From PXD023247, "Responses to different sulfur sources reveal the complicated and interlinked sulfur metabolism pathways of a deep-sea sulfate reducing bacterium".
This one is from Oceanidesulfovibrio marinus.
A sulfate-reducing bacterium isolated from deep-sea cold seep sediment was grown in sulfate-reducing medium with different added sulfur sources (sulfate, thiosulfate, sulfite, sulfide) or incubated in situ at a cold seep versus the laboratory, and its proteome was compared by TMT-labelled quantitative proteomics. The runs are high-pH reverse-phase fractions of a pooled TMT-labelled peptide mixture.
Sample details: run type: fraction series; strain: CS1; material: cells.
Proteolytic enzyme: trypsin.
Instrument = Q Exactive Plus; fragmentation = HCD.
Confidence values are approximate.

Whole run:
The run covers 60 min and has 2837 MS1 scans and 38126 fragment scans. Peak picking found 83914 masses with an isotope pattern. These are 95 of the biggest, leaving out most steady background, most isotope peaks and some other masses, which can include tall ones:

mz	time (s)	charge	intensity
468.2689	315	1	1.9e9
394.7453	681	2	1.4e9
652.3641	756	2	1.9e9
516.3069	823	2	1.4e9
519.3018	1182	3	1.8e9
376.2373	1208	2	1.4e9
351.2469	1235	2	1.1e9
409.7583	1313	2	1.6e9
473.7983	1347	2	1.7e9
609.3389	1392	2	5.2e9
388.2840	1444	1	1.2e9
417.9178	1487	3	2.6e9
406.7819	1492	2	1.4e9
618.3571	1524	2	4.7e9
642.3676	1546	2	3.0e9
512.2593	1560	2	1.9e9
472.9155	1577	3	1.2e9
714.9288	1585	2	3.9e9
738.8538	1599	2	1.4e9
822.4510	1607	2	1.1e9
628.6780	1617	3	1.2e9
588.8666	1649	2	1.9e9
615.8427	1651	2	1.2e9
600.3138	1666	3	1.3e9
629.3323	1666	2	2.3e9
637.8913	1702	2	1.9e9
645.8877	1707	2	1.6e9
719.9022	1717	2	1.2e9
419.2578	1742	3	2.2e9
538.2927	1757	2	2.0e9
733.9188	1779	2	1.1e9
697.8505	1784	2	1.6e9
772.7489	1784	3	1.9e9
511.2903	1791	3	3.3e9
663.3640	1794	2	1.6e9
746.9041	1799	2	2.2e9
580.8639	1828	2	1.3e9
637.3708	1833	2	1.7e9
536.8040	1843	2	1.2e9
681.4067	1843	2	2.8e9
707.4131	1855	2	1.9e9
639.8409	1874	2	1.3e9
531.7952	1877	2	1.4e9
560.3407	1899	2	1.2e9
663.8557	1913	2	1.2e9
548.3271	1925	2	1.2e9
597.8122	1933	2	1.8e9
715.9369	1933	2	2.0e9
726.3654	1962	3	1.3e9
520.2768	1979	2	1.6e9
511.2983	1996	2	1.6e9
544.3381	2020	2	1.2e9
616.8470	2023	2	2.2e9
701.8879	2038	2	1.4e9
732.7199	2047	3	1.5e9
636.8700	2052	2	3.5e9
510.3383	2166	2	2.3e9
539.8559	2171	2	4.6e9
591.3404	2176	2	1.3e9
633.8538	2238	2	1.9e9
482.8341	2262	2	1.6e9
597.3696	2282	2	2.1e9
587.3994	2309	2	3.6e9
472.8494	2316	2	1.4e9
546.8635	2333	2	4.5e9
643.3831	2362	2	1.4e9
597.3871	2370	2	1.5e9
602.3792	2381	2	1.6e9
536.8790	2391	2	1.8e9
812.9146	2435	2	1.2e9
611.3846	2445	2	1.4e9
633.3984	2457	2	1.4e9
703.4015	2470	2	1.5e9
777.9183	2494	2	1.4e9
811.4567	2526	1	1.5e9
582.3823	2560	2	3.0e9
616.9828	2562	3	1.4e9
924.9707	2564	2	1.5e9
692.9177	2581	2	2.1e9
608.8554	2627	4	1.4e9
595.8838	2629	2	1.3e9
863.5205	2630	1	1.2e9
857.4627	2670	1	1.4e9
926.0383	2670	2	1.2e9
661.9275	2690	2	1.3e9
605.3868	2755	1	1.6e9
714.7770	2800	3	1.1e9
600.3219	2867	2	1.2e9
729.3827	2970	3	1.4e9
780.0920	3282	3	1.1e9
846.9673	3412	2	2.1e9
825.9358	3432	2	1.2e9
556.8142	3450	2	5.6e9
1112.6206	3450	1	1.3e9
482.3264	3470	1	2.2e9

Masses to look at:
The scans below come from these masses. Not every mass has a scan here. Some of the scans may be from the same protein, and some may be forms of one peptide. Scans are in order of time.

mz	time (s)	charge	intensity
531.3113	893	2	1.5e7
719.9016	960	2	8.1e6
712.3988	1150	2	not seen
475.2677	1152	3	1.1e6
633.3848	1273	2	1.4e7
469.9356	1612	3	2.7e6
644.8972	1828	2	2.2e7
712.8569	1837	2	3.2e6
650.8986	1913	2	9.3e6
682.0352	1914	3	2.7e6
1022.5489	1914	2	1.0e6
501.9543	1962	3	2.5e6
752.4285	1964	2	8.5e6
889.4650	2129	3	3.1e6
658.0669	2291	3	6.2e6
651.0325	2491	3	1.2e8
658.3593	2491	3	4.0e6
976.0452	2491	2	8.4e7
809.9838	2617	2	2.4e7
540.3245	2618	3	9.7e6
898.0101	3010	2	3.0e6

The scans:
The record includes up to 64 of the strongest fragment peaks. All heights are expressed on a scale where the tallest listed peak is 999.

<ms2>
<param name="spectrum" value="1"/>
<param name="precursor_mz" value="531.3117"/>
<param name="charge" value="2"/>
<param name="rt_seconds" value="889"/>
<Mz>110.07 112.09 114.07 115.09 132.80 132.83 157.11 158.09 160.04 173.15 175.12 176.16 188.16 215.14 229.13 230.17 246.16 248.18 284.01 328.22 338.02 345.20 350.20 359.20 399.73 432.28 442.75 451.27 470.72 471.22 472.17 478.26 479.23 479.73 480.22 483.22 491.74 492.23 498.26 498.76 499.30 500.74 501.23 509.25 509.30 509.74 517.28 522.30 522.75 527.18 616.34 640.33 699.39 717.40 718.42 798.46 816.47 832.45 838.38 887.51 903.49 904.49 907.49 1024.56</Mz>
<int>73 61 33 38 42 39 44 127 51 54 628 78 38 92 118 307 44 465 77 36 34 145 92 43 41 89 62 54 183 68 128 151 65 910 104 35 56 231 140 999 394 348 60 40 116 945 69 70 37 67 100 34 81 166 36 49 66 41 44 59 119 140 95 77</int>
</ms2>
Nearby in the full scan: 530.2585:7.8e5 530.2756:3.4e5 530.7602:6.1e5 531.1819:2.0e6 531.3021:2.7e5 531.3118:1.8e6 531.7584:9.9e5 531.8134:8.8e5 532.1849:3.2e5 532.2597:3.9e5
Peak identities:
175.12 → y1 +R
246.16 → y2 +A
345.20 → b1 +(+229.16)-D
517.28 → b3 +TA
616.34 → b4 +V
717.40 → b5 +T
816.47 → b6 +V
887.51 → b7 +A
157.11 → y1-H2O
158.09 → y1-NH3
229.13 → y2-NH3
699.39 → b5-H2O
798.46 → b6-H2O
522.30 → precursor-H2O(2+)
112.09 → imm(R-NH3)
230.17 → cleaved tag
Rank 1: (+229.16)-DTAVTVAR, 0.99

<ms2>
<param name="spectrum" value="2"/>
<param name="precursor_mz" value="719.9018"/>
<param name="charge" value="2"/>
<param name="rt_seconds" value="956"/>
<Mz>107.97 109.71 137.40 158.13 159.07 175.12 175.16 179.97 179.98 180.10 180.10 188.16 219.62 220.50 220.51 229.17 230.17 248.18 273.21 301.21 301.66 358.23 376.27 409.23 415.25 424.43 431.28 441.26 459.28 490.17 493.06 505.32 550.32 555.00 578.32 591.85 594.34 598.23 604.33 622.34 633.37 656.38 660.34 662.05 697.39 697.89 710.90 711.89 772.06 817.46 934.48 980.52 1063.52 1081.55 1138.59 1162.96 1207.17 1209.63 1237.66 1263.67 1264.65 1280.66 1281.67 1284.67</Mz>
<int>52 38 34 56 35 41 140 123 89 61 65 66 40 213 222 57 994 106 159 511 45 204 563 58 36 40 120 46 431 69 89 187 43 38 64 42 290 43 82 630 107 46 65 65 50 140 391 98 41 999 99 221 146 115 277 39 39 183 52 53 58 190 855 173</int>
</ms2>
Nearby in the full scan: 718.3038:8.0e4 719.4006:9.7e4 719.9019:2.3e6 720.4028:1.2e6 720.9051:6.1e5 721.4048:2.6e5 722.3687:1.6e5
Peak identities:
376.27 → y1 +K(+229.16)
505.32 → y2 +E
633.37 → y3 +Q
817.46 → y5 +PS
409.23 → y5(2+)
980.52 → y6 +Y
1138.59 → y8 +GT
301.21 → b1 +(+229.16)-A
358.23 → b2 +G
459.28 → b3 +T
622.34 → b4 +Y
934.48 → b7 +PSQ
1063.52 → b8 +E
441.26 → b3-H2O
604.33 → b4-H2O
273.21 → a1
431.28 → a3
594.34 → a4
710.90 → precursor-H2O(2+)
230.17 → cleaved tag
Rank 1: (+229.16)-AGTYPSQEK(+229.16), 0.99

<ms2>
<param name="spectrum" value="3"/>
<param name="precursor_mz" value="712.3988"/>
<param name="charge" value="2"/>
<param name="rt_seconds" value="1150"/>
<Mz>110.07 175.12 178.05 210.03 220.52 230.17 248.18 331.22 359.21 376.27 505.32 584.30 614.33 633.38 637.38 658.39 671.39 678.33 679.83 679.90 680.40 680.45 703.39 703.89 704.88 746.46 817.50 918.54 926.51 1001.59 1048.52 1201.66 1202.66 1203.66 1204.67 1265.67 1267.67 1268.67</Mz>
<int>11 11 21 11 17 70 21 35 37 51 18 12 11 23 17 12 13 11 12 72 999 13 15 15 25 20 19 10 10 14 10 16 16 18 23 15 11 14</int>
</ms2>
Peak identities:
376.27 → y1 +K(+229.16)
505.32 → y2 +E
633.38 → y3 +Q
746.46 → y4 +L
817.50 → y5 +A
918.54 → y6 +T
359.21 → b1 +(+229.16)-E
678.33 → b4 +M(+15.99)TA
1048.52 → b7 +LQE
614.33 → b4-CH4SO
331.22 → a1
680.40 → precursor-CH4SO(2+)
703.39 → precursor-H2O(2+)
230.17 → cleaved tag
703.89 → precursor-H2O(2+)+i
Rank 1: (+229.16)-EM(+15.99)TALQEK(+229.16), 0.99

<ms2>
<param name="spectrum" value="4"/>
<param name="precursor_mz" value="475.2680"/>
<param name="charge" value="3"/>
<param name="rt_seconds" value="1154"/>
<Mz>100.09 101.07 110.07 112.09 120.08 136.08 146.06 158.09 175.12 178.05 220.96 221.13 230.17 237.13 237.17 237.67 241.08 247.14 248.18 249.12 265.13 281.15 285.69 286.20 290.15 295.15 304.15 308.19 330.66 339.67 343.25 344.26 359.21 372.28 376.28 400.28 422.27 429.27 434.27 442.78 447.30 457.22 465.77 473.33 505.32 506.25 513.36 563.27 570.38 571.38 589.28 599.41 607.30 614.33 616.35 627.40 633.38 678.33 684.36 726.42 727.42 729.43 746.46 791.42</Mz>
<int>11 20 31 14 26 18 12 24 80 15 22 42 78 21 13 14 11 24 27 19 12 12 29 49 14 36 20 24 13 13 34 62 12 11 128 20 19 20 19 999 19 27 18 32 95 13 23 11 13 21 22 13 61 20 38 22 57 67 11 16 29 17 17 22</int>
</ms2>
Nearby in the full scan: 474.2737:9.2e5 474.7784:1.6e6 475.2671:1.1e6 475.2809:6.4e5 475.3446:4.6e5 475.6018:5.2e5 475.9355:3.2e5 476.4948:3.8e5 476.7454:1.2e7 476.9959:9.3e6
The same neutral mass as scan 3, at another charge and at about the same time. The peaks in common include scan 3's b1, b4, y1, y2, y3 and y4.
Peak identities:
376.28 → y1 +K(+229.16)
505.32 → y2 +E
633.38 → y3 +Q
746.46 → y4 +L
359.21 → b1 +(+229.16)-E
506.25 → b2 +M(+15.99)
607.30 → b3 +T
678.33 → b4 +A
791.42 → b5 +L
616.35 → y3-NH3
308.19 → y3-H2O(2+)
729.43 → y4-NH3
589.28 → b3-H2O
614.33 → b4-CH4SO
727.42 → b5-CH4SO
101.07 → imm(Q)
230.17 → cleaved tag
Rank 1: (+229.16)-EM(+15.99)TALQEK(+229.16), 0.99

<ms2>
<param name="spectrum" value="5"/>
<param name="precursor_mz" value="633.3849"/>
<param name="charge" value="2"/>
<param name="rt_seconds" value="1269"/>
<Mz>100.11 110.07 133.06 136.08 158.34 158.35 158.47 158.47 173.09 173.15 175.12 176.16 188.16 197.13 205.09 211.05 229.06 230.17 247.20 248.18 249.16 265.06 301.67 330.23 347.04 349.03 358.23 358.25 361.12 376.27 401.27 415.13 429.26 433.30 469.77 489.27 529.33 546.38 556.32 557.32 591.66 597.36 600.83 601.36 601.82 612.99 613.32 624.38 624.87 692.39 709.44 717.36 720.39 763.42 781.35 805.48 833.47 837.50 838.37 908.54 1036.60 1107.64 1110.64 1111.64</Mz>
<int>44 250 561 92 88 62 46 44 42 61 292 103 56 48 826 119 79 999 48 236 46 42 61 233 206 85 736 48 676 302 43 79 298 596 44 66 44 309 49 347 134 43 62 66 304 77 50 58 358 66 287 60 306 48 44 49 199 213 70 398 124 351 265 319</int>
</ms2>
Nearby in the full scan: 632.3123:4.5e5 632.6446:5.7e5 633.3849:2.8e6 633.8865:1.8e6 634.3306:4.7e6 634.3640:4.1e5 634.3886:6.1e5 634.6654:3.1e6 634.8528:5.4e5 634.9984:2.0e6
Peak identities:
376.27 → y1 +K(+229.16)
433.30 → y2 +G
546.38 → y3 +I
709.44 → y4 +Y
837.50 → y5 +Q
908.54 → y6 +A
358.23 → b1 +(+229.16)-Q
429.26 → b2 +A
557.32 → b3 +Q
720.39 → b4 +Y
833.47 → b5 +I
330.23 → a1
401.27 → a2
529.33 → a3
692.39 → a4
805.48 → a5
624.38 → precursor-H2O(2+)
624.87 → precursor-NH3(2+)
136.08 → imm(Y)
230.17 → cleaved tag
Rank 1: (+229.16)-QAQYIGK(+229.16), 0.99

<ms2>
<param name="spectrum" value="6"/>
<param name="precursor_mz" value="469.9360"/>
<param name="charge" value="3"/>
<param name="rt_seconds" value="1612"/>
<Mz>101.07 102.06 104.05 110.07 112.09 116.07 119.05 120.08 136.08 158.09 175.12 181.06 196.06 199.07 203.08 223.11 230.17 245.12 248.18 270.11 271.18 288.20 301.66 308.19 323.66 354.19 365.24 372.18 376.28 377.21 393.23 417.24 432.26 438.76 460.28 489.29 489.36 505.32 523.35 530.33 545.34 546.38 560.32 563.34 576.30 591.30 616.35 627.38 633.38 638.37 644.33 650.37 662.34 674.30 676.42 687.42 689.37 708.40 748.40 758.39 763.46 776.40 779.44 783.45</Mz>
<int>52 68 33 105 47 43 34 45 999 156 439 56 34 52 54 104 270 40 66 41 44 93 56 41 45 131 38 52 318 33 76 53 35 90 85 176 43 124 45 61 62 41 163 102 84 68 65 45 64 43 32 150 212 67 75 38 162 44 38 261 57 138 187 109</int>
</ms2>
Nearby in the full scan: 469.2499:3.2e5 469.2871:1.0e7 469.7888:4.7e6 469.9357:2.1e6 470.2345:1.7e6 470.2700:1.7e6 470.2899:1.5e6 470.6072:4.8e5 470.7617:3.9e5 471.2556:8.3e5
Against scan 4, the neutral mass is about 16.00 Da lighter. The peaks in common include that scan's y1, y2 and y3. Moved by the same mass: that scan's b3 to 591.30, b4 to 662.34.
Peak identities:
376.28 → y1 +K(+229.16)
505.32 → y2 +E
633.38 → y3 +Q
591.30 → b3 +(+229.16)-EMT
662.34 → b4 +A
616.35 → y3-NH3
308.19 → y3-H2O(2+)
644.33 → b4-H2O
101.07 → imm(Q)
102.06 → imm(E)
104.05 → imm(M)
230.17 → cleaved tag
Rank 1: (+229.16)-EMTALQEK(+229.16), 0.90

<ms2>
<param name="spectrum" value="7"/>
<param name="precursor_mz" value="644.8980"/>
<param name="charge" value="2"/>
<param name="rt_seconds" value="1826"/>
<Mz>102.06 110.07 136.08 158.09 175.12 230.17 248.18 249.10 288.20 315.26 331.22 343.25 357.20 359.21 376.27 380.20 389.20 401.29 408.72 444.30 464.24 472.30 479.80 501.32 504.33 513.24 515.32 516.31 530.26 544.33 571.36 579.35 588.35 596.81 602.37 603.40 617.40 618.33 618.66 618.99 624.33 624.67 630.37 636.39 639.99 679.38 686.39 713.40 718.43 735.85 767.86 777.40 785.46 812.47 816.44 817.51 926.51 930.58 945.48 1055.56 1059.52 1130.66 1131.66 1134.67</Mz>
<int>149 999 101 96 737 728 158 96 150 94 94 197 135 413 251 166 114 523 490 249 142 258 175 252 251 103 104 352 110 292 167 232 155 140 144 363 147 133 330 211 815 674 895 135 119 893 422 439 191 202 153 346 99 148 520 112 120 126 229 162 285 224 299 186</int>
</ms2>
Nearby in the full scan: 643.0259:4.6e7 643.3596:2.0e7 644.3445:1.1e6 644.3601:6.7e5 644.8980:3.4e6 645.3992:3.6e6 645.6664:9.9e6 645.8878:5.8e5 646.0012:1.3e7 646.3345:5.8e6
Peak identities:
376.27 → y1 +K(+229.16)
504.33 → y3 +GA
603.40 → y4 +V
718.43 → y5 +D
930.58 → y7 +IV
359.21 → b1 +(+229.16)-E
472.30 → b2 +I
571.36 → b3 +V
686.39 → b4 +D
785.46 → b5 +V
331.22 → a1
444.30 → a2
102.06 → imm(E)
230.17 → cleaved tag
Rank 1: (+229.16)-EIVDVGAK(+229.16), 0.99
Probably mixed in: (+229.16)-LTGEM(+15.99)VNEHYDIIR/3 at m/z 645.67, with y1 175.12, y2 288.20, y3 401.29, b3 501.32, y4 516.31, b4 630.37, y5 679.38, b5 777.40, y6 816.44, y7 945.48, y8 1059.52

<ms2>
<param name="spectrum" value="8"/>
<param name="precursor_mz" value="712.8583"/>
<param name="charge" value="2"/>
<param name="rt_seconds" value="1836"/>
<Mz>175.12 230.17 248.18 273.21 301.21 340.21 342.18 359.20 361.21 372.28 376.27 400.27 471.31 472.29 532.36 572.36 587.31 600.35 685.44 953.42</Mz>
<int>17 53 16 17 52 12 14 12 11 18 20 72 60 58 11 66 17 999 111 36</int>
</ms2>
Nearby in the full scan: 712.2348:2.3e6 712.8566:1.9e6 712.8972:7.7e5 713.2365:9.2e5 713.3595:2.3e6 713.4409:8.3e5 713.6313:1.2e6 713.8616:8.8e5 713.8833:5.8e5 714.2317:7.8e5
Peak identities:
175.12 → y1 +R
359.20 → y3 +PS
472.29 → y4 +I
587.31 → y5 +D
361.21 → b1 +(+229.16)-M
953.42 → b7
342.18 → y3-NH3
230.17 → cleaved tag
Rank 1: (+229.16)-MASGFDDIPSR, 0.90

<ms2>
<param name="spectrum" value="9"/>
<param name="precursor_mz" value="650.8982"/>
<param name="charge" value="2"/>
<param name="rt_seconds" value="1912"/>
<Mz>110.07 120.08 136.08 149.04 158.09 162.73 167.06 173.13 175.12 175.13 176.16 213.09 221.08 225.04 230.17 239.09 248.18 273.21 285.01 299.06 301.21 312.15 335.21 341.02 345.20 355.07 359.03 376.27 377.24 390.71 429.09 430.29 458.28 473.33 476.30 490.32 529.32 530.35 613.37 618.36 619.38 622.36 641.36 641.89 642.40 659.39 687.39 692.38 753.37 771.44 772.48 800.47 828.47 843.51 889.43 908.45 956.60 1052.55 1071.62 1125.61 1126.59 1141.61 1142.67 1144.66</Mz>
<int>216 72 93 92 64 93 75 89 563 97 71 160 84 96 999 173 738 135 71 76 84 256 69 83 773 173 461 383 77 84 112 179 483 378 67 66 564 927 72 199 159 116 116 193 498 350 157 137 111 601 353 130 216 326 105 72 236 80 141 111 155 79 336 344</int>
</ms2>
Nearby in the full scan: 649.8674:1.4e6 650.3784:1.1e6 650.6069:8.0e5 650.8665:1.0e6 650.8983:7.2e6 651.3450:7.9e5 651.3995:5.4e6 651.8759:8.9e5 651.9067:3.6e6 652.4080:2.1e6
Peak identities:
376.27 → y1 +K(+229.16)
473.33 → y2 +P
530.35 → y3 +G
659.39 → y4 +E
772.48 → y5 +L
843.51 → y6 +A
956.60 → y7 +I
345.20 → b1 +(+229.16)-D
458.28 → b2 +I
529.32 → b3 +A
642.40 → b4 +L
771.44 → b5 +E
828.47 → b6 +G
430.29 → a2
800.47 → a6
641.89 → precursor-H2O(2+)
230.17 → cleaved tag
Rank 1: (+229.16)-DIALEGPK(+229.16), 0.99

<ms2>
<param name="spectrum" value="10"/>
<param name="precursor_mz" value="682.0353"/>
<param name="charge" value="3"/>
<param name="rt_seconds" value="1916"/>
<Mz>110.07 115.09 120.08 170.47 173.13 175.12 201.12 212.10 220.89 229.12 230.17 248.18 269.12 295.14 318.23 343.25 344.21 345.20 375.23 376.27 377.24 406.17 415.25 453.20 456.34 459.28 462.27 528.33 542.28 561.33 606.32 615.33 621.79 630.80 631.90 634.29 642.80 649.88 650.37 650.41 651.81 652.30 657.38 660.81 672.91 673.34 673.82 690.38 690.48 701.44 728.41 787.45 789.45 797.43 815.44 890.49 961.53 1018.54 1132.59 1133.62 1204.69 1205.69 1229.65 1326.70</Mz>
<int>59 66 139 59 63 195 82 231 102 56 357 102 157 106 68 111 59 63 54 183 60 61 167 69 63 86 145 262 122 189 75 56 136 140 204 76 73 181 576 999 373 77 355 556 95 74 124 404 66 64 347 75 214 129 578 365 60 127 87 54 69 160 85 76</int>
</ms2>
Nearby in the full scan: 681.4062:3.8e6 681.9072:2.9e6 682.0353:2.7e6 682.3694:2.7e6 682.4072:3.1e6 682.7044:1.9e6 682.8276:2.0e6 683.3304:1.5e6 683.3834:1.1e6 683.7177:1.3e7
Peak identities:
175.12 → y1 +R
375.23 → y3 +SL
462.27 → y4 +S
561.33 → y5 +V
690.38 → y6 +E
789.45 → y7 +V
890.49 → y8 +T
961.53 → y9 +A
1132.59 → y11 +NG
1229.65 → y12 +P
615.33 → y12(2+)
344.21 → b1 +(+229.16)-N
415.25 → b2 +A
528.33 → b3 +I
657.38 → b4 +E
728.41 → b5 +A
815.44 → b6 +S
606.32 → y12-H2O(2+)
797.43 → b6-H2O
787.45 → a6
269.12 → internal-PNG
230.17 → cleaved tag
Rank 1: (+229.16)-NAIEASPNGATVEVSSLR, 0.99

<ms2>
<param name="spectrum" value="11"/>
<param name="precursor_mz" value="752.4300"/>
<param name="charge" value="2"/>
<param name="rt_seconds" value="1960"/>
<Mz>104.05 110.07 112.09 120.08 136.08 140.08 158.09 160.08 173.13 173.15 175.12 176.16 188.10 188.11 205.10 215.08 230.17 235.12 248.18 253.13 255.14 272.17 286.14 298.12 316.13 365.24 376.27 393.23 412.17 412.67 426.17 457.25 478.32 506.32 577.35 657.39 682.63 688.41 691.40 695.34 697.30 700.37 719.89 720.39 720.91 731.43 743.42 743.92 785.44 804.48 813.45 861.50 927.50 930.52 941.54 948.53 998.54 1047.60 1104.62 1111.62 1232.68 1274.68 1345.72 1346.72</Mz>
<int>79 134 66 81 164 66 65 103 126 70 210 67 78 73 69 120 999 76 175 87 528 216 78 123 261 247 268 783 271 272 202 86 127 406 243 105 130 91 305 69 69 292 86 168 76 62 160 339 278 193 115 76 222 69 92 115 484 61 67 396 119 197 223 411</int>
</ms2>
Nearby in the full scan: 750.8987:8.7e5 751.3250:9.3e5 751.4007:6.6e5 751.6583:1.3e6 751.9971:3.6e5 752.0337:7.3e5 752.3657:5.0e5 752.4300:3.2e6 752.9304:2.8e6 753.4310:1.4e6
Peak identities:
175.12 → y1 +R
272.17 → y2 +P
457.25 → y4 +GQ
700.37 → y7 +GSV
813.45 → y8 +I
927.50 → y9 +N
998.54 → y10 +A
1111.62 → y11 +I
393.23 → b1 +(+229.16)-Y
506.32 → b2 +I
577.35 → b3 +A
691.40 → b4 +N
804.48 → b5 +I
861.50 → b6 +G
948.53 → b7 +S
1047.60 → b8 +V
1104.62 → b9 +G
1232.68 → b10 +Q
158.09 → y1-NH3
255.14 → y2-NH3
930.52 → b7-H2O
365.24 → a1
478.32 → a2
743.42 → precursor-H2O(2+)
743.92 → precursor-NH3(2+)
112.09 → imm(R-NH3)
136.08 → imm(Y)
230.17 → cleaved tag
Rank 1: (+229.16)-YIANIGSVGQPR, 0.99

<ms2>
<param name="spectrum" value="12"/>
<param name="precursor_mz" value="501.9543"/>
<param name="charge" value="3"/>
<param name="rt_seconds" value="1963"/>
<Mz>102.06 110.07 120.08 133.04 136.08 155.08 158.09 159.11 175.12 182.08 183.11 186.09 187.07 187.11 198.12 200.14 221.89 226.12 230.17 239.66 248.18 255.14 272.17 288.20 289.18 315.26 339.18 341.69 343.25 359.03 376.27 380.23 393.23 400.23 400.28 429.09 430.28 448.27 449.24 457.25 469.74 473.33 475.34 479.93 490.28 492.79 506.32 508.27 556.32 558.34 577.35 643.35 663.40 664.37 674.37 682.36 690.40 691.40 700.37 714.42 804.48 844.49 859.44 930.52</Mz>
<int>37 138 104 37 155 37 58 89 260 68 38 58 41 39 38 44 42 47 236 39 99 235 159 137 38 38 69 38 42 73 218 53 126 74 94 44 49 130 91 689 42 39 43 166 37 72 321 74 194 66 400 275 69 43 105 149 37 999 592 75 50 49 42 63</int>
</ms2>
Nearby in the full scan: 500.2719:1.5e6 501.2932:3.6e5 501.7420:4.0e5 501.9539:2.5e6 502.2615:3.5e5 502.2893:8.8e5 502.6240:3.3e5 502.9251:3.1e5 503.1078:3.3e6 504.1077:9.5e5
Same neutral mass as scan 11, in a different charge state and at about the same time. The peaks in common include scan 11's b2, b3, b4, b5, y1, y2, y4 and y7.
Peak identities:
175.12 → y1 +R
272.17 → y2 +P
400.23 → y3 +Q
457.25 → y4 +G
556.32 → y5 +V
643.35 → y6 +S
700.37 → y7 +G
393.23 → b1 +(+229.16)-Y
506.32 → b2 +I
577.35 → b3 +A
691.40 → b4 +N
804.48 → b5 +I
158.09 → y1-NH3
255.14 → y2-NH3
682.36 → y7-H2O
341.69 → y7-H2O(2+)
674.37 → b4-NH3
930.52 → b7-H2O
663.40 → a4
159.11 → internal-SV-CO
186.09 → internal-AN
187.11 → internal-SV
198.12 → internal-QP-CO
226.12 → internal-QP
136.08 → imm(Y)
230.17 → cleaved tag
Rank 1: (+229.16)-YIANIGSVGQPR, 0.99

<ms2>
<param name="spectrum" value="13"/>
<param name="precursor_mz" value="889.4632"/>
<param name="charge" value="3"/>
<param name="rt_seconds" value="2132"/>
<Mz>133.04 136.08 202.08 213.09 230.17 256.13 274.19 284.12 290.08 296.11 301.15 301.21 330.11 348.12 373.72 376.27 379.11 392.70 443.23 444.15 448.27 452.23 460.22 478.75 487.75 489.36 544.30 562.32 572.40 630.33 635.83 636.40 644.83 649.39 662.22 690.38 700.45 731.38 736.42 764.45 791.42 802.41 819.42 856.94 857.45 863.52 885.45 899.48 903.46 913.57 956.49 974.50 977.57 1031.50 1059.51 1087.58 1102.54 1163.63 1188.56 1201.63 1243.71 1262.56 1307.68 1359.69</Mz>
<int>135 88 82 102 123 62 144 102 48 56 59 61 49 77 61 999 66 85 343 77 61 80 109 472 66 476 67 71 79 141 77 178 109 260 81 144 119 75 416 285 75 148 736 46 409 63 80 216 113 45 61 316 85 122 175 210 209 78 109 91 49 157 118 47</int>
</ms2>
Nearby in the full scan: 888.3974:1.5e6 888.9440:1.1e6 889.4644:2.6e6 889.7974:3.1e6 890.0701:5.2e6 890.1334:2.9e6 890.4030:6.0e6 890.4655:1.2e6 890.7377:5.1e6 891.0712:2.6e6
Peak identities:
376.27 → y1 +K(+229.16)
489.36 → y2 +L
636.40 → y3 +M(+15.99)
764.45 → y4 +Q
863.52 → y5 +V
977.57 → y6 +N
1163.63 → y8 +GE
1307.68 → y10 +GS
460.22 → b2 +(+229.16)-DN(+0.98)
630.33 → b4 +GI
731.38 → b5 +T
802.41 → b6 +A
903.46 → b7 +T
974.50 → b8 +A
1087.58 → b9 +I
1201.63 → b10 +N
1359.69 → b12 +SA
572.40 → y3-CH4SO
700.45 → y4-CH4SO
913.57 → y6-CH4SO
885.45 → b7-H2O
956.49 → b8-H2O
202.08 → internal-GSG
230.17 → cleaved tag
Rank 1: (+229.16)-DN(+0.98)GITATAINSAGSGENVQM(+15.99)LK(+229.16), 0.98

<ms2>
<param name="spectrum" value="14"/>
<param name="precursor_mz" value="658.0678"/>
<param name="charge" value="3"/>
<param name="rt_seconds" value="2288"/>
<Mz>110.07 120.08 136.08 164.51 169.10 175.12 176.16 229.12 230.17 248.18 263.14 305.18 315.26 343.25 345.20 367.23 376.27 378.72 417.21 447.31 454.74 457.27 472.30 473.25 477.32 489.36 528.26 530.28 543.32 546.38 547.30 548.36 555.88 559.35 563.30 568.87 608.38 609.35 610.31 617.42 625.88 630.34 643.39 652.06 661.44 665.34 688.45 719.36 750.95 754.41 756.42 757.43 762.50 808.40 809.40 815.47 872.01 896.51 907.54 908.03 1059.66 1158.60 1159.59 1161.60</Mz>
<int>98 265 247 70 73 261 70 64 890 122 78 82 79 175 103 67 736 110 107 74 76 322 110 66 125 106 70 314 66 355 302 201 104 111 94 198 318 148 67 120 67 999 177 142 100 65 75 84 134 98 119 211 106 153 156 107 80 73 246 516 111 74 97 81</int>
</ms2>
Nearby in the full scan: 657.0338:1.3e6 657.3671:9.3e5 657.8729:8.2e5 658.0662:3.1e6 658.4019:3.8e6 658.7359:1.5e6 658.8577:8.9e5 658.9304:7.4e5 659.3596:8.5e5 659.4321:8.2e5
Peak identities:
376.27 → y1 +K(+229.16)
477.32 → y2 +T
548.36 → y3 +A
661.44 → y4 +I
1059.66 → y8
608.38 → y9(2+) +R
750.95 → y12(2+) +GID
815.47 → y13(2+) +E
343.25 → b1 +(+229.16)-L
472.30 → b2 +E
757.43 → b5 +GID
457.27 → b6(2+) +R
896.51 → b6-NH3
315.26 → a1
652.06 → precursor-H2O(3+)
230.17 → cleaved tag
Rank 1: (+229.16)-LEGIDRPSITIATK(+229.16), 0.99

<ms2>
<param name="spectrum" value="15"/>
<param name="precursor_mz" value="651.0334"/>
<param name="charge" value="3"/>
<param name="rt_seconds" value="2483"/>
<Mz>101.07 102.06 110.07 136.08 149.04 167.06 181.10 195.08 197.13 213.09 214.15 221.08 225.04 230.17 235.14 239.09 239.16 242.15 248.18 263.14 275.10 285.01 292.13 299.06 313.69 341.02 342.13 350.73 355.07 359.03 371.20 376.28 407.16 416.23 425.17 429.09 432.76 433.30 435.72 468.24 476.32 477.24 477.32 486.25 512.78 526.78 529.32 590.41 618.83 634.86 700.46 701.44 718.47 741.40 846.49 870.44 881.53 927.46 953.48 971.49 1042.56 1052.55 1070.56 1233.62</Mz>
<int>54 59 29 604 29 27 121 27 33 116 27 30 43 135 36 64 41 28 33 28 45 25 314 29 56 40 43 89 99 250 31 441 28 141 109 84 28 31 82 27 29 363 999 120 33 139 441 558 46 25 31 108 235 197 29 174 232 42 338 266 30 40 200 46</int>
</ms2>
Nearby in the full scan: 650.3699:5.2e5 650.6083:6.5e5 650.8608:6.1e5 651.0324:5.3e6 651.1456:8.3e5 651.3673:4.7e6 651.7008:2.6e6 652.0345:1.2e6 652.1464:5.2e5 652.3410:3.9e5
Peak identities:
376.28 → y1 +K(+229.16)
477.32 → y2 +T
239.16 → y2(2+)
590.41 → y3 +I
718.47 → y4 +Q
881.53 → y5 +Y
416.23 → b2 +(+229.16)-AD
529.32 → b3 +L
741.40 → b5 +PD
870.44 → b6 +E
971.49 → b7 +T
1070.56 → b8 +V
1233.62 → b9 +Y
700.46 → y4-H2O
701.44 → y4-NH3
350.73 → y4-H2O(2+)
432.76 → y5-NH3(2+)
953.48 → b7-H2O
1052.55 → b8-H2O
1042.56 → a8
213.09 → internal-PD
214.15 → internal-QI-CO
235.14 → internal-VY-CO
242.15 → internal-QI
263.14 → internal-VY
292.13 → internal-YQ
342.13 → internal-PDE
101.07 → imm(Q)
102.06 → imm(E)
136.08 → imm(Y)
230.17 → cleaved tag
Rank 1: (+229.16)-ADLPDETVYQITK(+229.16), 0.99

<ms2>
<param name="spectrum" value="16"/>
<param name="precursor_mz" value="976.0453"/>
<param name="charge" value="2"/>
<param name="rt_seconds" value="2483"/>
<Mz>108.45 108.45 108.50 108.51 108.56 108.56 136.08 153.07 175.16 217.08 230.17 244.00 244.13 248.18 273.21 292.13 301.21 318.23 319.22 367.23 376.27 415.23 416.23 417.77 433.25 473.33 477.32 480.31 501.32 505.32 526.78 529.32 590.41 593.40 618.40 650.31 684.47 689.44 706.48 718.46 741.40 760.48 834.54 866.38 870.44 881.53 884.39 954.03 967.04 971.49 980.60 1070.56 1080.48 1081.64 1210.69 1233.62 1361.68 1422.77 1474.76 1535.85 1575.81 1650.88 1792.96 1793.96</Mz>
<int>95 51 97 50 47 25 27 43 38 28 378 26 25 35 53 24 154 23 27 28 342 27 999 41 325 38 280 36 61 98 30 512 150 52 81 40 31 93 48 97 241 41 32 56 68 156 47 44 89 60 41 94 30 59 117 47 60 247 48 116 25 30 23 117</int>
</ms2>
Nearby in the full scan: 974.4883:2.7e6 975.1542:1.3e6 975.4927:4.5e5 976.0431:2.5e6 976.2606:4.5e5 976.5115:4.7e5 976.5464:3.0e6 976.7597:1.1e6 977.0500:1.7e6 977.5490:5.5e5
Same neutral mass as scan 15, in a different charge state and at about the same time. Recurring here: that scan's b7, b8, b9, y1, y2, y3, y4 and y5.
Peak identities:
376.27 → y1 +K(+229.16)
477.32 → y2 +T
590.41 → y3 +I
718.46 → y4 +Q
881.53 → y5 +Y
980.60 → y6 +V
1081.64 → y7 +T
1210.69 → y8 +E
1422.77 → y10 +PD
1535.85 → y11 +L
1650.88 → y12 +D
301.21 → b1 +(+229.16)-A
416.23 → b2 +D
529.32 → b3 +L
741.40 → b5 +PD
870.44 → b6 +E
971.49 → b7 +T
1070.56 → b8 +V
1233.62 → b9 +Y
1361.68 → b10 +Q
1474.76 → b11 +I
1575.81 → b12 +T
273.21 → a1
501.32 → a3
967.04 → precursor-H2O(2+)
292.13 → internal-YQ
136.08 → imm(Y)
230.17 → cleaved tag
Rank 1: (+229.16)-ADLPDETVYQITK(+229.16), 0.99

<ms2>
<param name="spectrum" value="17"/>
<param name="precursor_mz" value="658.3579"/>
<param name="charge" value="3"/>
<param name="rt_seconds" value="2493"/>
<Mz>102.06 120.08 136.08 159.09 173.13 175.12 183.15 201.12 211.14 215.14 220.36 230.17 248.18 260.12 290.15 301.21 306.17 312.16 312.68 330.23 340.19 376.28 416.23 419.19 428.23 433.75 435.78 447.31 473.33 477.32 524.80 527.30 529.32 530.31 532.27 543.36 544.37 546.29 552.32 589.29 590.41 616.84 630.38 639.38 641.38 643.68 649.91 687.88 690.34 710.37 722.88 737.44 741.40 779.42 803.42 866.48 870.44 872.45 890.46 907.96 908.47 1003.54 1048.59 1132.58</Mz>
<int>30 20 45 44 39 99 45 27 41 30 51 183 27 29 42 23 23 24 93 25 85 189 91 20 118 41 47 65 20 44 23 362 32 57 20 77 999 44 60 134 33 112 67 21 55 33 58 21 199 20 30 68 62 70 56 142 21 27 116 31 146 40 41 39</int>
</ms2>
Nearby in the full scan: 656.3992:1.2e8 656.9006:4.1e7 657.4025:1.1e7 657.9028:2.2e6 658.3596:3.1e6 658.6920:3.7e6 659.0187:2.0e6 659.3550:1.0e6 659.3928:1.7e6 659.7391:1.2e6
Peak identities: -
Rank 1: not identified

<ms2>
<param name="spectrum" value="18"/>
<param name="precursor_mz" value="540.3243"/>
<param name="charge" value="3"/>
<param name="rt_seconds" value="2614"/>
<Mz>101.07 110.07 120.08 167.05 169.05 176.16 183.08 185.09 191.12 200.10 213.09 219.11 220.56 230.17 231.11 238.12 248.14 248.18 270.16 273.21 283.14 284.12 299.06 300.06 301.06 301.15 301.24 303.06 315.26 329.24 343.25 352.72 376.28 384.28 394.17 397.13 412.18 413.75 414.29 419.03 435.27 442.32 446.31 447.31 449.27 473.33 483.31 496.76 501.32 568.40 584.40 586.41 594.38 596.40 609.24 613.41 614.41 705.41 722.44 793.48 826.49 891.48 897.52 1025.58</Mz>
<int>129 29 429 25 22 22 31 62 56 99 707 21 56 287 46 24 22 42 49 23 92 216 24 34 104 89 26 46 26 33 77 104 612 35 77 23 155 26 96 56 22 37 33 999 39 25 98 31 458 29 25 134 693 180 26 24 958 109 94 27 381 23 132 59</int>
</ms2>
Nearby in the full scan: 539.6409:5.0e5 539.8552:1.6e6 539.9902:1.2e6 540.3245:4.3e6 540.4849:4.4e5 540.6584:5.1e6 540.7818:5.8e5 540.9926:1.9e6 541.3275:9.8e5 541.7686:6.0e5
Peak identities:
376.28 → y1 +K(+229.16)
447.31 → y2 +A
594.38 → y3 +F
722.44 → y4 +Q
793.48 → y5 +A
343.25 → b1 +(+229.16)-L
414.29 → b2 +A
501.32 → b3 +S
614.41 → b4 +L
826.49 → b6 +PD
897.52 → b7 +A
1025.58 → b8 +Q
705.41 → y4-NH3
891.48 → y6-NH3
483.31 → b3-H2O
596.40 → b4-H2O
315.26 → a1
473.33 → a3
586.41 → a4
185.09 → internal-PD-CO
191.12 → internal-FA-CO
200.10 → internal-AQ
213.09 → internal-PD
219.11 → internal-FA
284.12 → internal-PDA
412.18 → internal-PDAQ
101.07 → imm(Q)
120.08 → imm(F)
230.17 → cleaved tag
Rank 1: (+229.16)-LASLPDAQFAK(+229.16), 0.99

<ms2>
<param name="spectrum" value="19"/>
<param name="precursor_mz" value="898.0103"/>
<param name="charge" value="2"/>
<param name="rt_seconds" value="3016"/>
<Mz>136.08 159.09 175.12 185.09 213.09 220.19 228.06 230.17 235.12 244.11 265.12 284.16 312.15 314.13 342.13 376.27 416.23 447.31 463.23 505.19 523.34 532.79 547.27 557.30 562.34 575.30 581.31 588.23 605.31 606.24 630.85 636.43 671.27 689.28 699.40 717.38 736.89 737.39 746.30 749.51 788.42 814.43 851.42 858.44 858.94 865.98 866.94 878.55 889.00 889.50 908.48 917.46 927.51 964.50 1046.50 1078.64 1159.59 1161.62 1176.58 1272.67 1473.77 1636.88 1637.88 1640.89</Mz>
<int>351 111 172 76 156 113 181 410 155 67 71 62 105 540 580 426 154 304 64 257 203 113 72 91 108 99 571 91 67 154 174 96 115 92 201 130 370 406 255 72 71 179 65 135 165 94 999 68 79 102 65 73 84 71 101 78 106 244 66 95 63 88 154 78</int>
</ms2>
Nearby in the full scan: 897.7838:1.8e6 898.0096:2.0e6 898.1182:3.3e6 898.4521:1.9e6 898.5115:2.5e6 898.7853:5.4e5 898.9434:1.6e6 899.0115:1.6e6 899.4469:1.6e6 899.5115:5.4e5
Peak identities: -
Rank 1: not identified

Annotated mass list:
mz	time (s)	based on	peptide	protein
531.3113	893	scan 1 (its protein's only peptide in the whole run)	(+229.16)-DTAVTVAR	Aminoglycoside phosphotransferase family protein (A0ABX6NIM5) (rests on one peptide)
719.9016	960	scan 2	(+229.16)-AGTYPSQEK(+229.16)	C4-dicarboxylate ABC transporter substrate-binding protein (A0A6P1ZIV7)
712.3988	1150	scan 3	(+229.16)-EM(+15.99)TALQEK(+229.16)	DUF615 domain-containing protein (A0ABX6NGR8)
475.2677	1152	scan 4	(+229.16)-EM(+15.99)TALQEK(+229.16)	DUF615 domain-containing protein (A0ABX6NGR8)
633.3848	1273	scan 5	(+229.16)-QAQYIGK(+229.16)	DUF615 domain-containing protein (A0ABX6NGR8)
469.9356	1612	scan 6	(+229.16)-EMTALQEK(+229.16)	DUF615 domain-containing protein (A0ABX6NGR8)
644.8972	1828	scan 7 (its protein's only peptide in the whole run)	(+229.16)-EIVDVGAK(+229.16)	cheD (rests on one peptide)
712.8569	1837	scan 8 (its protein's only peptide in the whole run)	(+229.16)-MASGFDDIPSR	Tripartite tricarboxylate transporter TctB family protein (A0A6P1ZLZ2) (rests on one peptide)
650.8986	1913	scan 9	(+229.16)-DIALEGPK(+229.16)	DUF615 domain-containing protein (A0ABX6NGR8)
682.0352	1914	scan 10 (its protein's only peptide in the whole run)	(+229.16)-NAIEASPNGATVEVSSLR	histidine kinase (A0A6P1ZCE0) (rests on one peptide)
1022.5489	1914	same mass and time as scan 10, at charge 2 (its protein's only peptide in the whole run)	(+229.16)-NAIEASPNGATVEVSSLR	histidine kinase (A0A6P1ZCE0) (rests on one peptide)
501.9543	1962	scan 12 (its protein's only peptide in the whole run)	(+229.16)-YIANIGSVGQPR	Metallophosphoesterase family protein (A0ABX6NKL4) (rests on one peptide)
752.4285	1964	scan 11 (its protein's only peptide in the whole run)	(+229.16)-YIANIGSVGQPR	Metallophosphoesterase family protein (A0ABX6NKL4) (rests on one peptide)
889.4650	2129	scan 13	(+229.16)-DN(+0.98)GITATAINSAGSGENVQM(+15.99)LK(+229.16)	C4-dicarboxylate ABC transporter substrate-binding protein (A0A6P1ZIV7)
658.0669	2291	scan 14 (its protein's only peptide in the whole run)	(+229.16)-LEGIDRPSITIATK(+229.16)	N-acyl amino acid synthase FeeM catalytic core domain-containing protein (A0ABX6NBJ9) (rests on one peptide)
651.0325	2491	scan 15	(+229.16)-ADLPDETVYQITK(+229.16)	C4-dicarboxylate ABC transporter substrate-binding protein (A0A6P1ZIV7)
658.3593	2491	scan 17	unknown	-
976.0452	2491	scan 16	(+229.16)-ADLPDETVYQITK(+229.16)	C4-dicarboxylate ABC transporter substrate-binding protein (A0A6P1ZIV7)
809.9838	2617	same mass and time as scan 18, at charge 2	(+229.16)-LASLPDAQFAK(+229.16)	DUF615 domain-containing protein (A0ABX6NGR8)
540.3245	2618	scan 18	(+229.16)-LASLPDAQFAK(+229.16)	DUF615 domain-containing protein (A0ABX6NGR8)
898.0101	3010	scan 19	unknown	-

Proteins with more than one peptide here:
- Scans 2, 13, 15 and 16: 3 peptides of C4-dicarboxylate ABC transporter substrate-binding protein (DQK91_12090, A0A6P1ZIV7). These scans cover residues 60-81, 247-255 and 270-282 of its 329 residues.
- Scans 3, 4, 5, 6, 9 and 18: 4 peptides of DUF615 domain-containing protein (E8L03_08415, A0ABX6NGR8). These scans cover residues 27-34, 38-48, 77-83 and 176-183 of its 187 residues.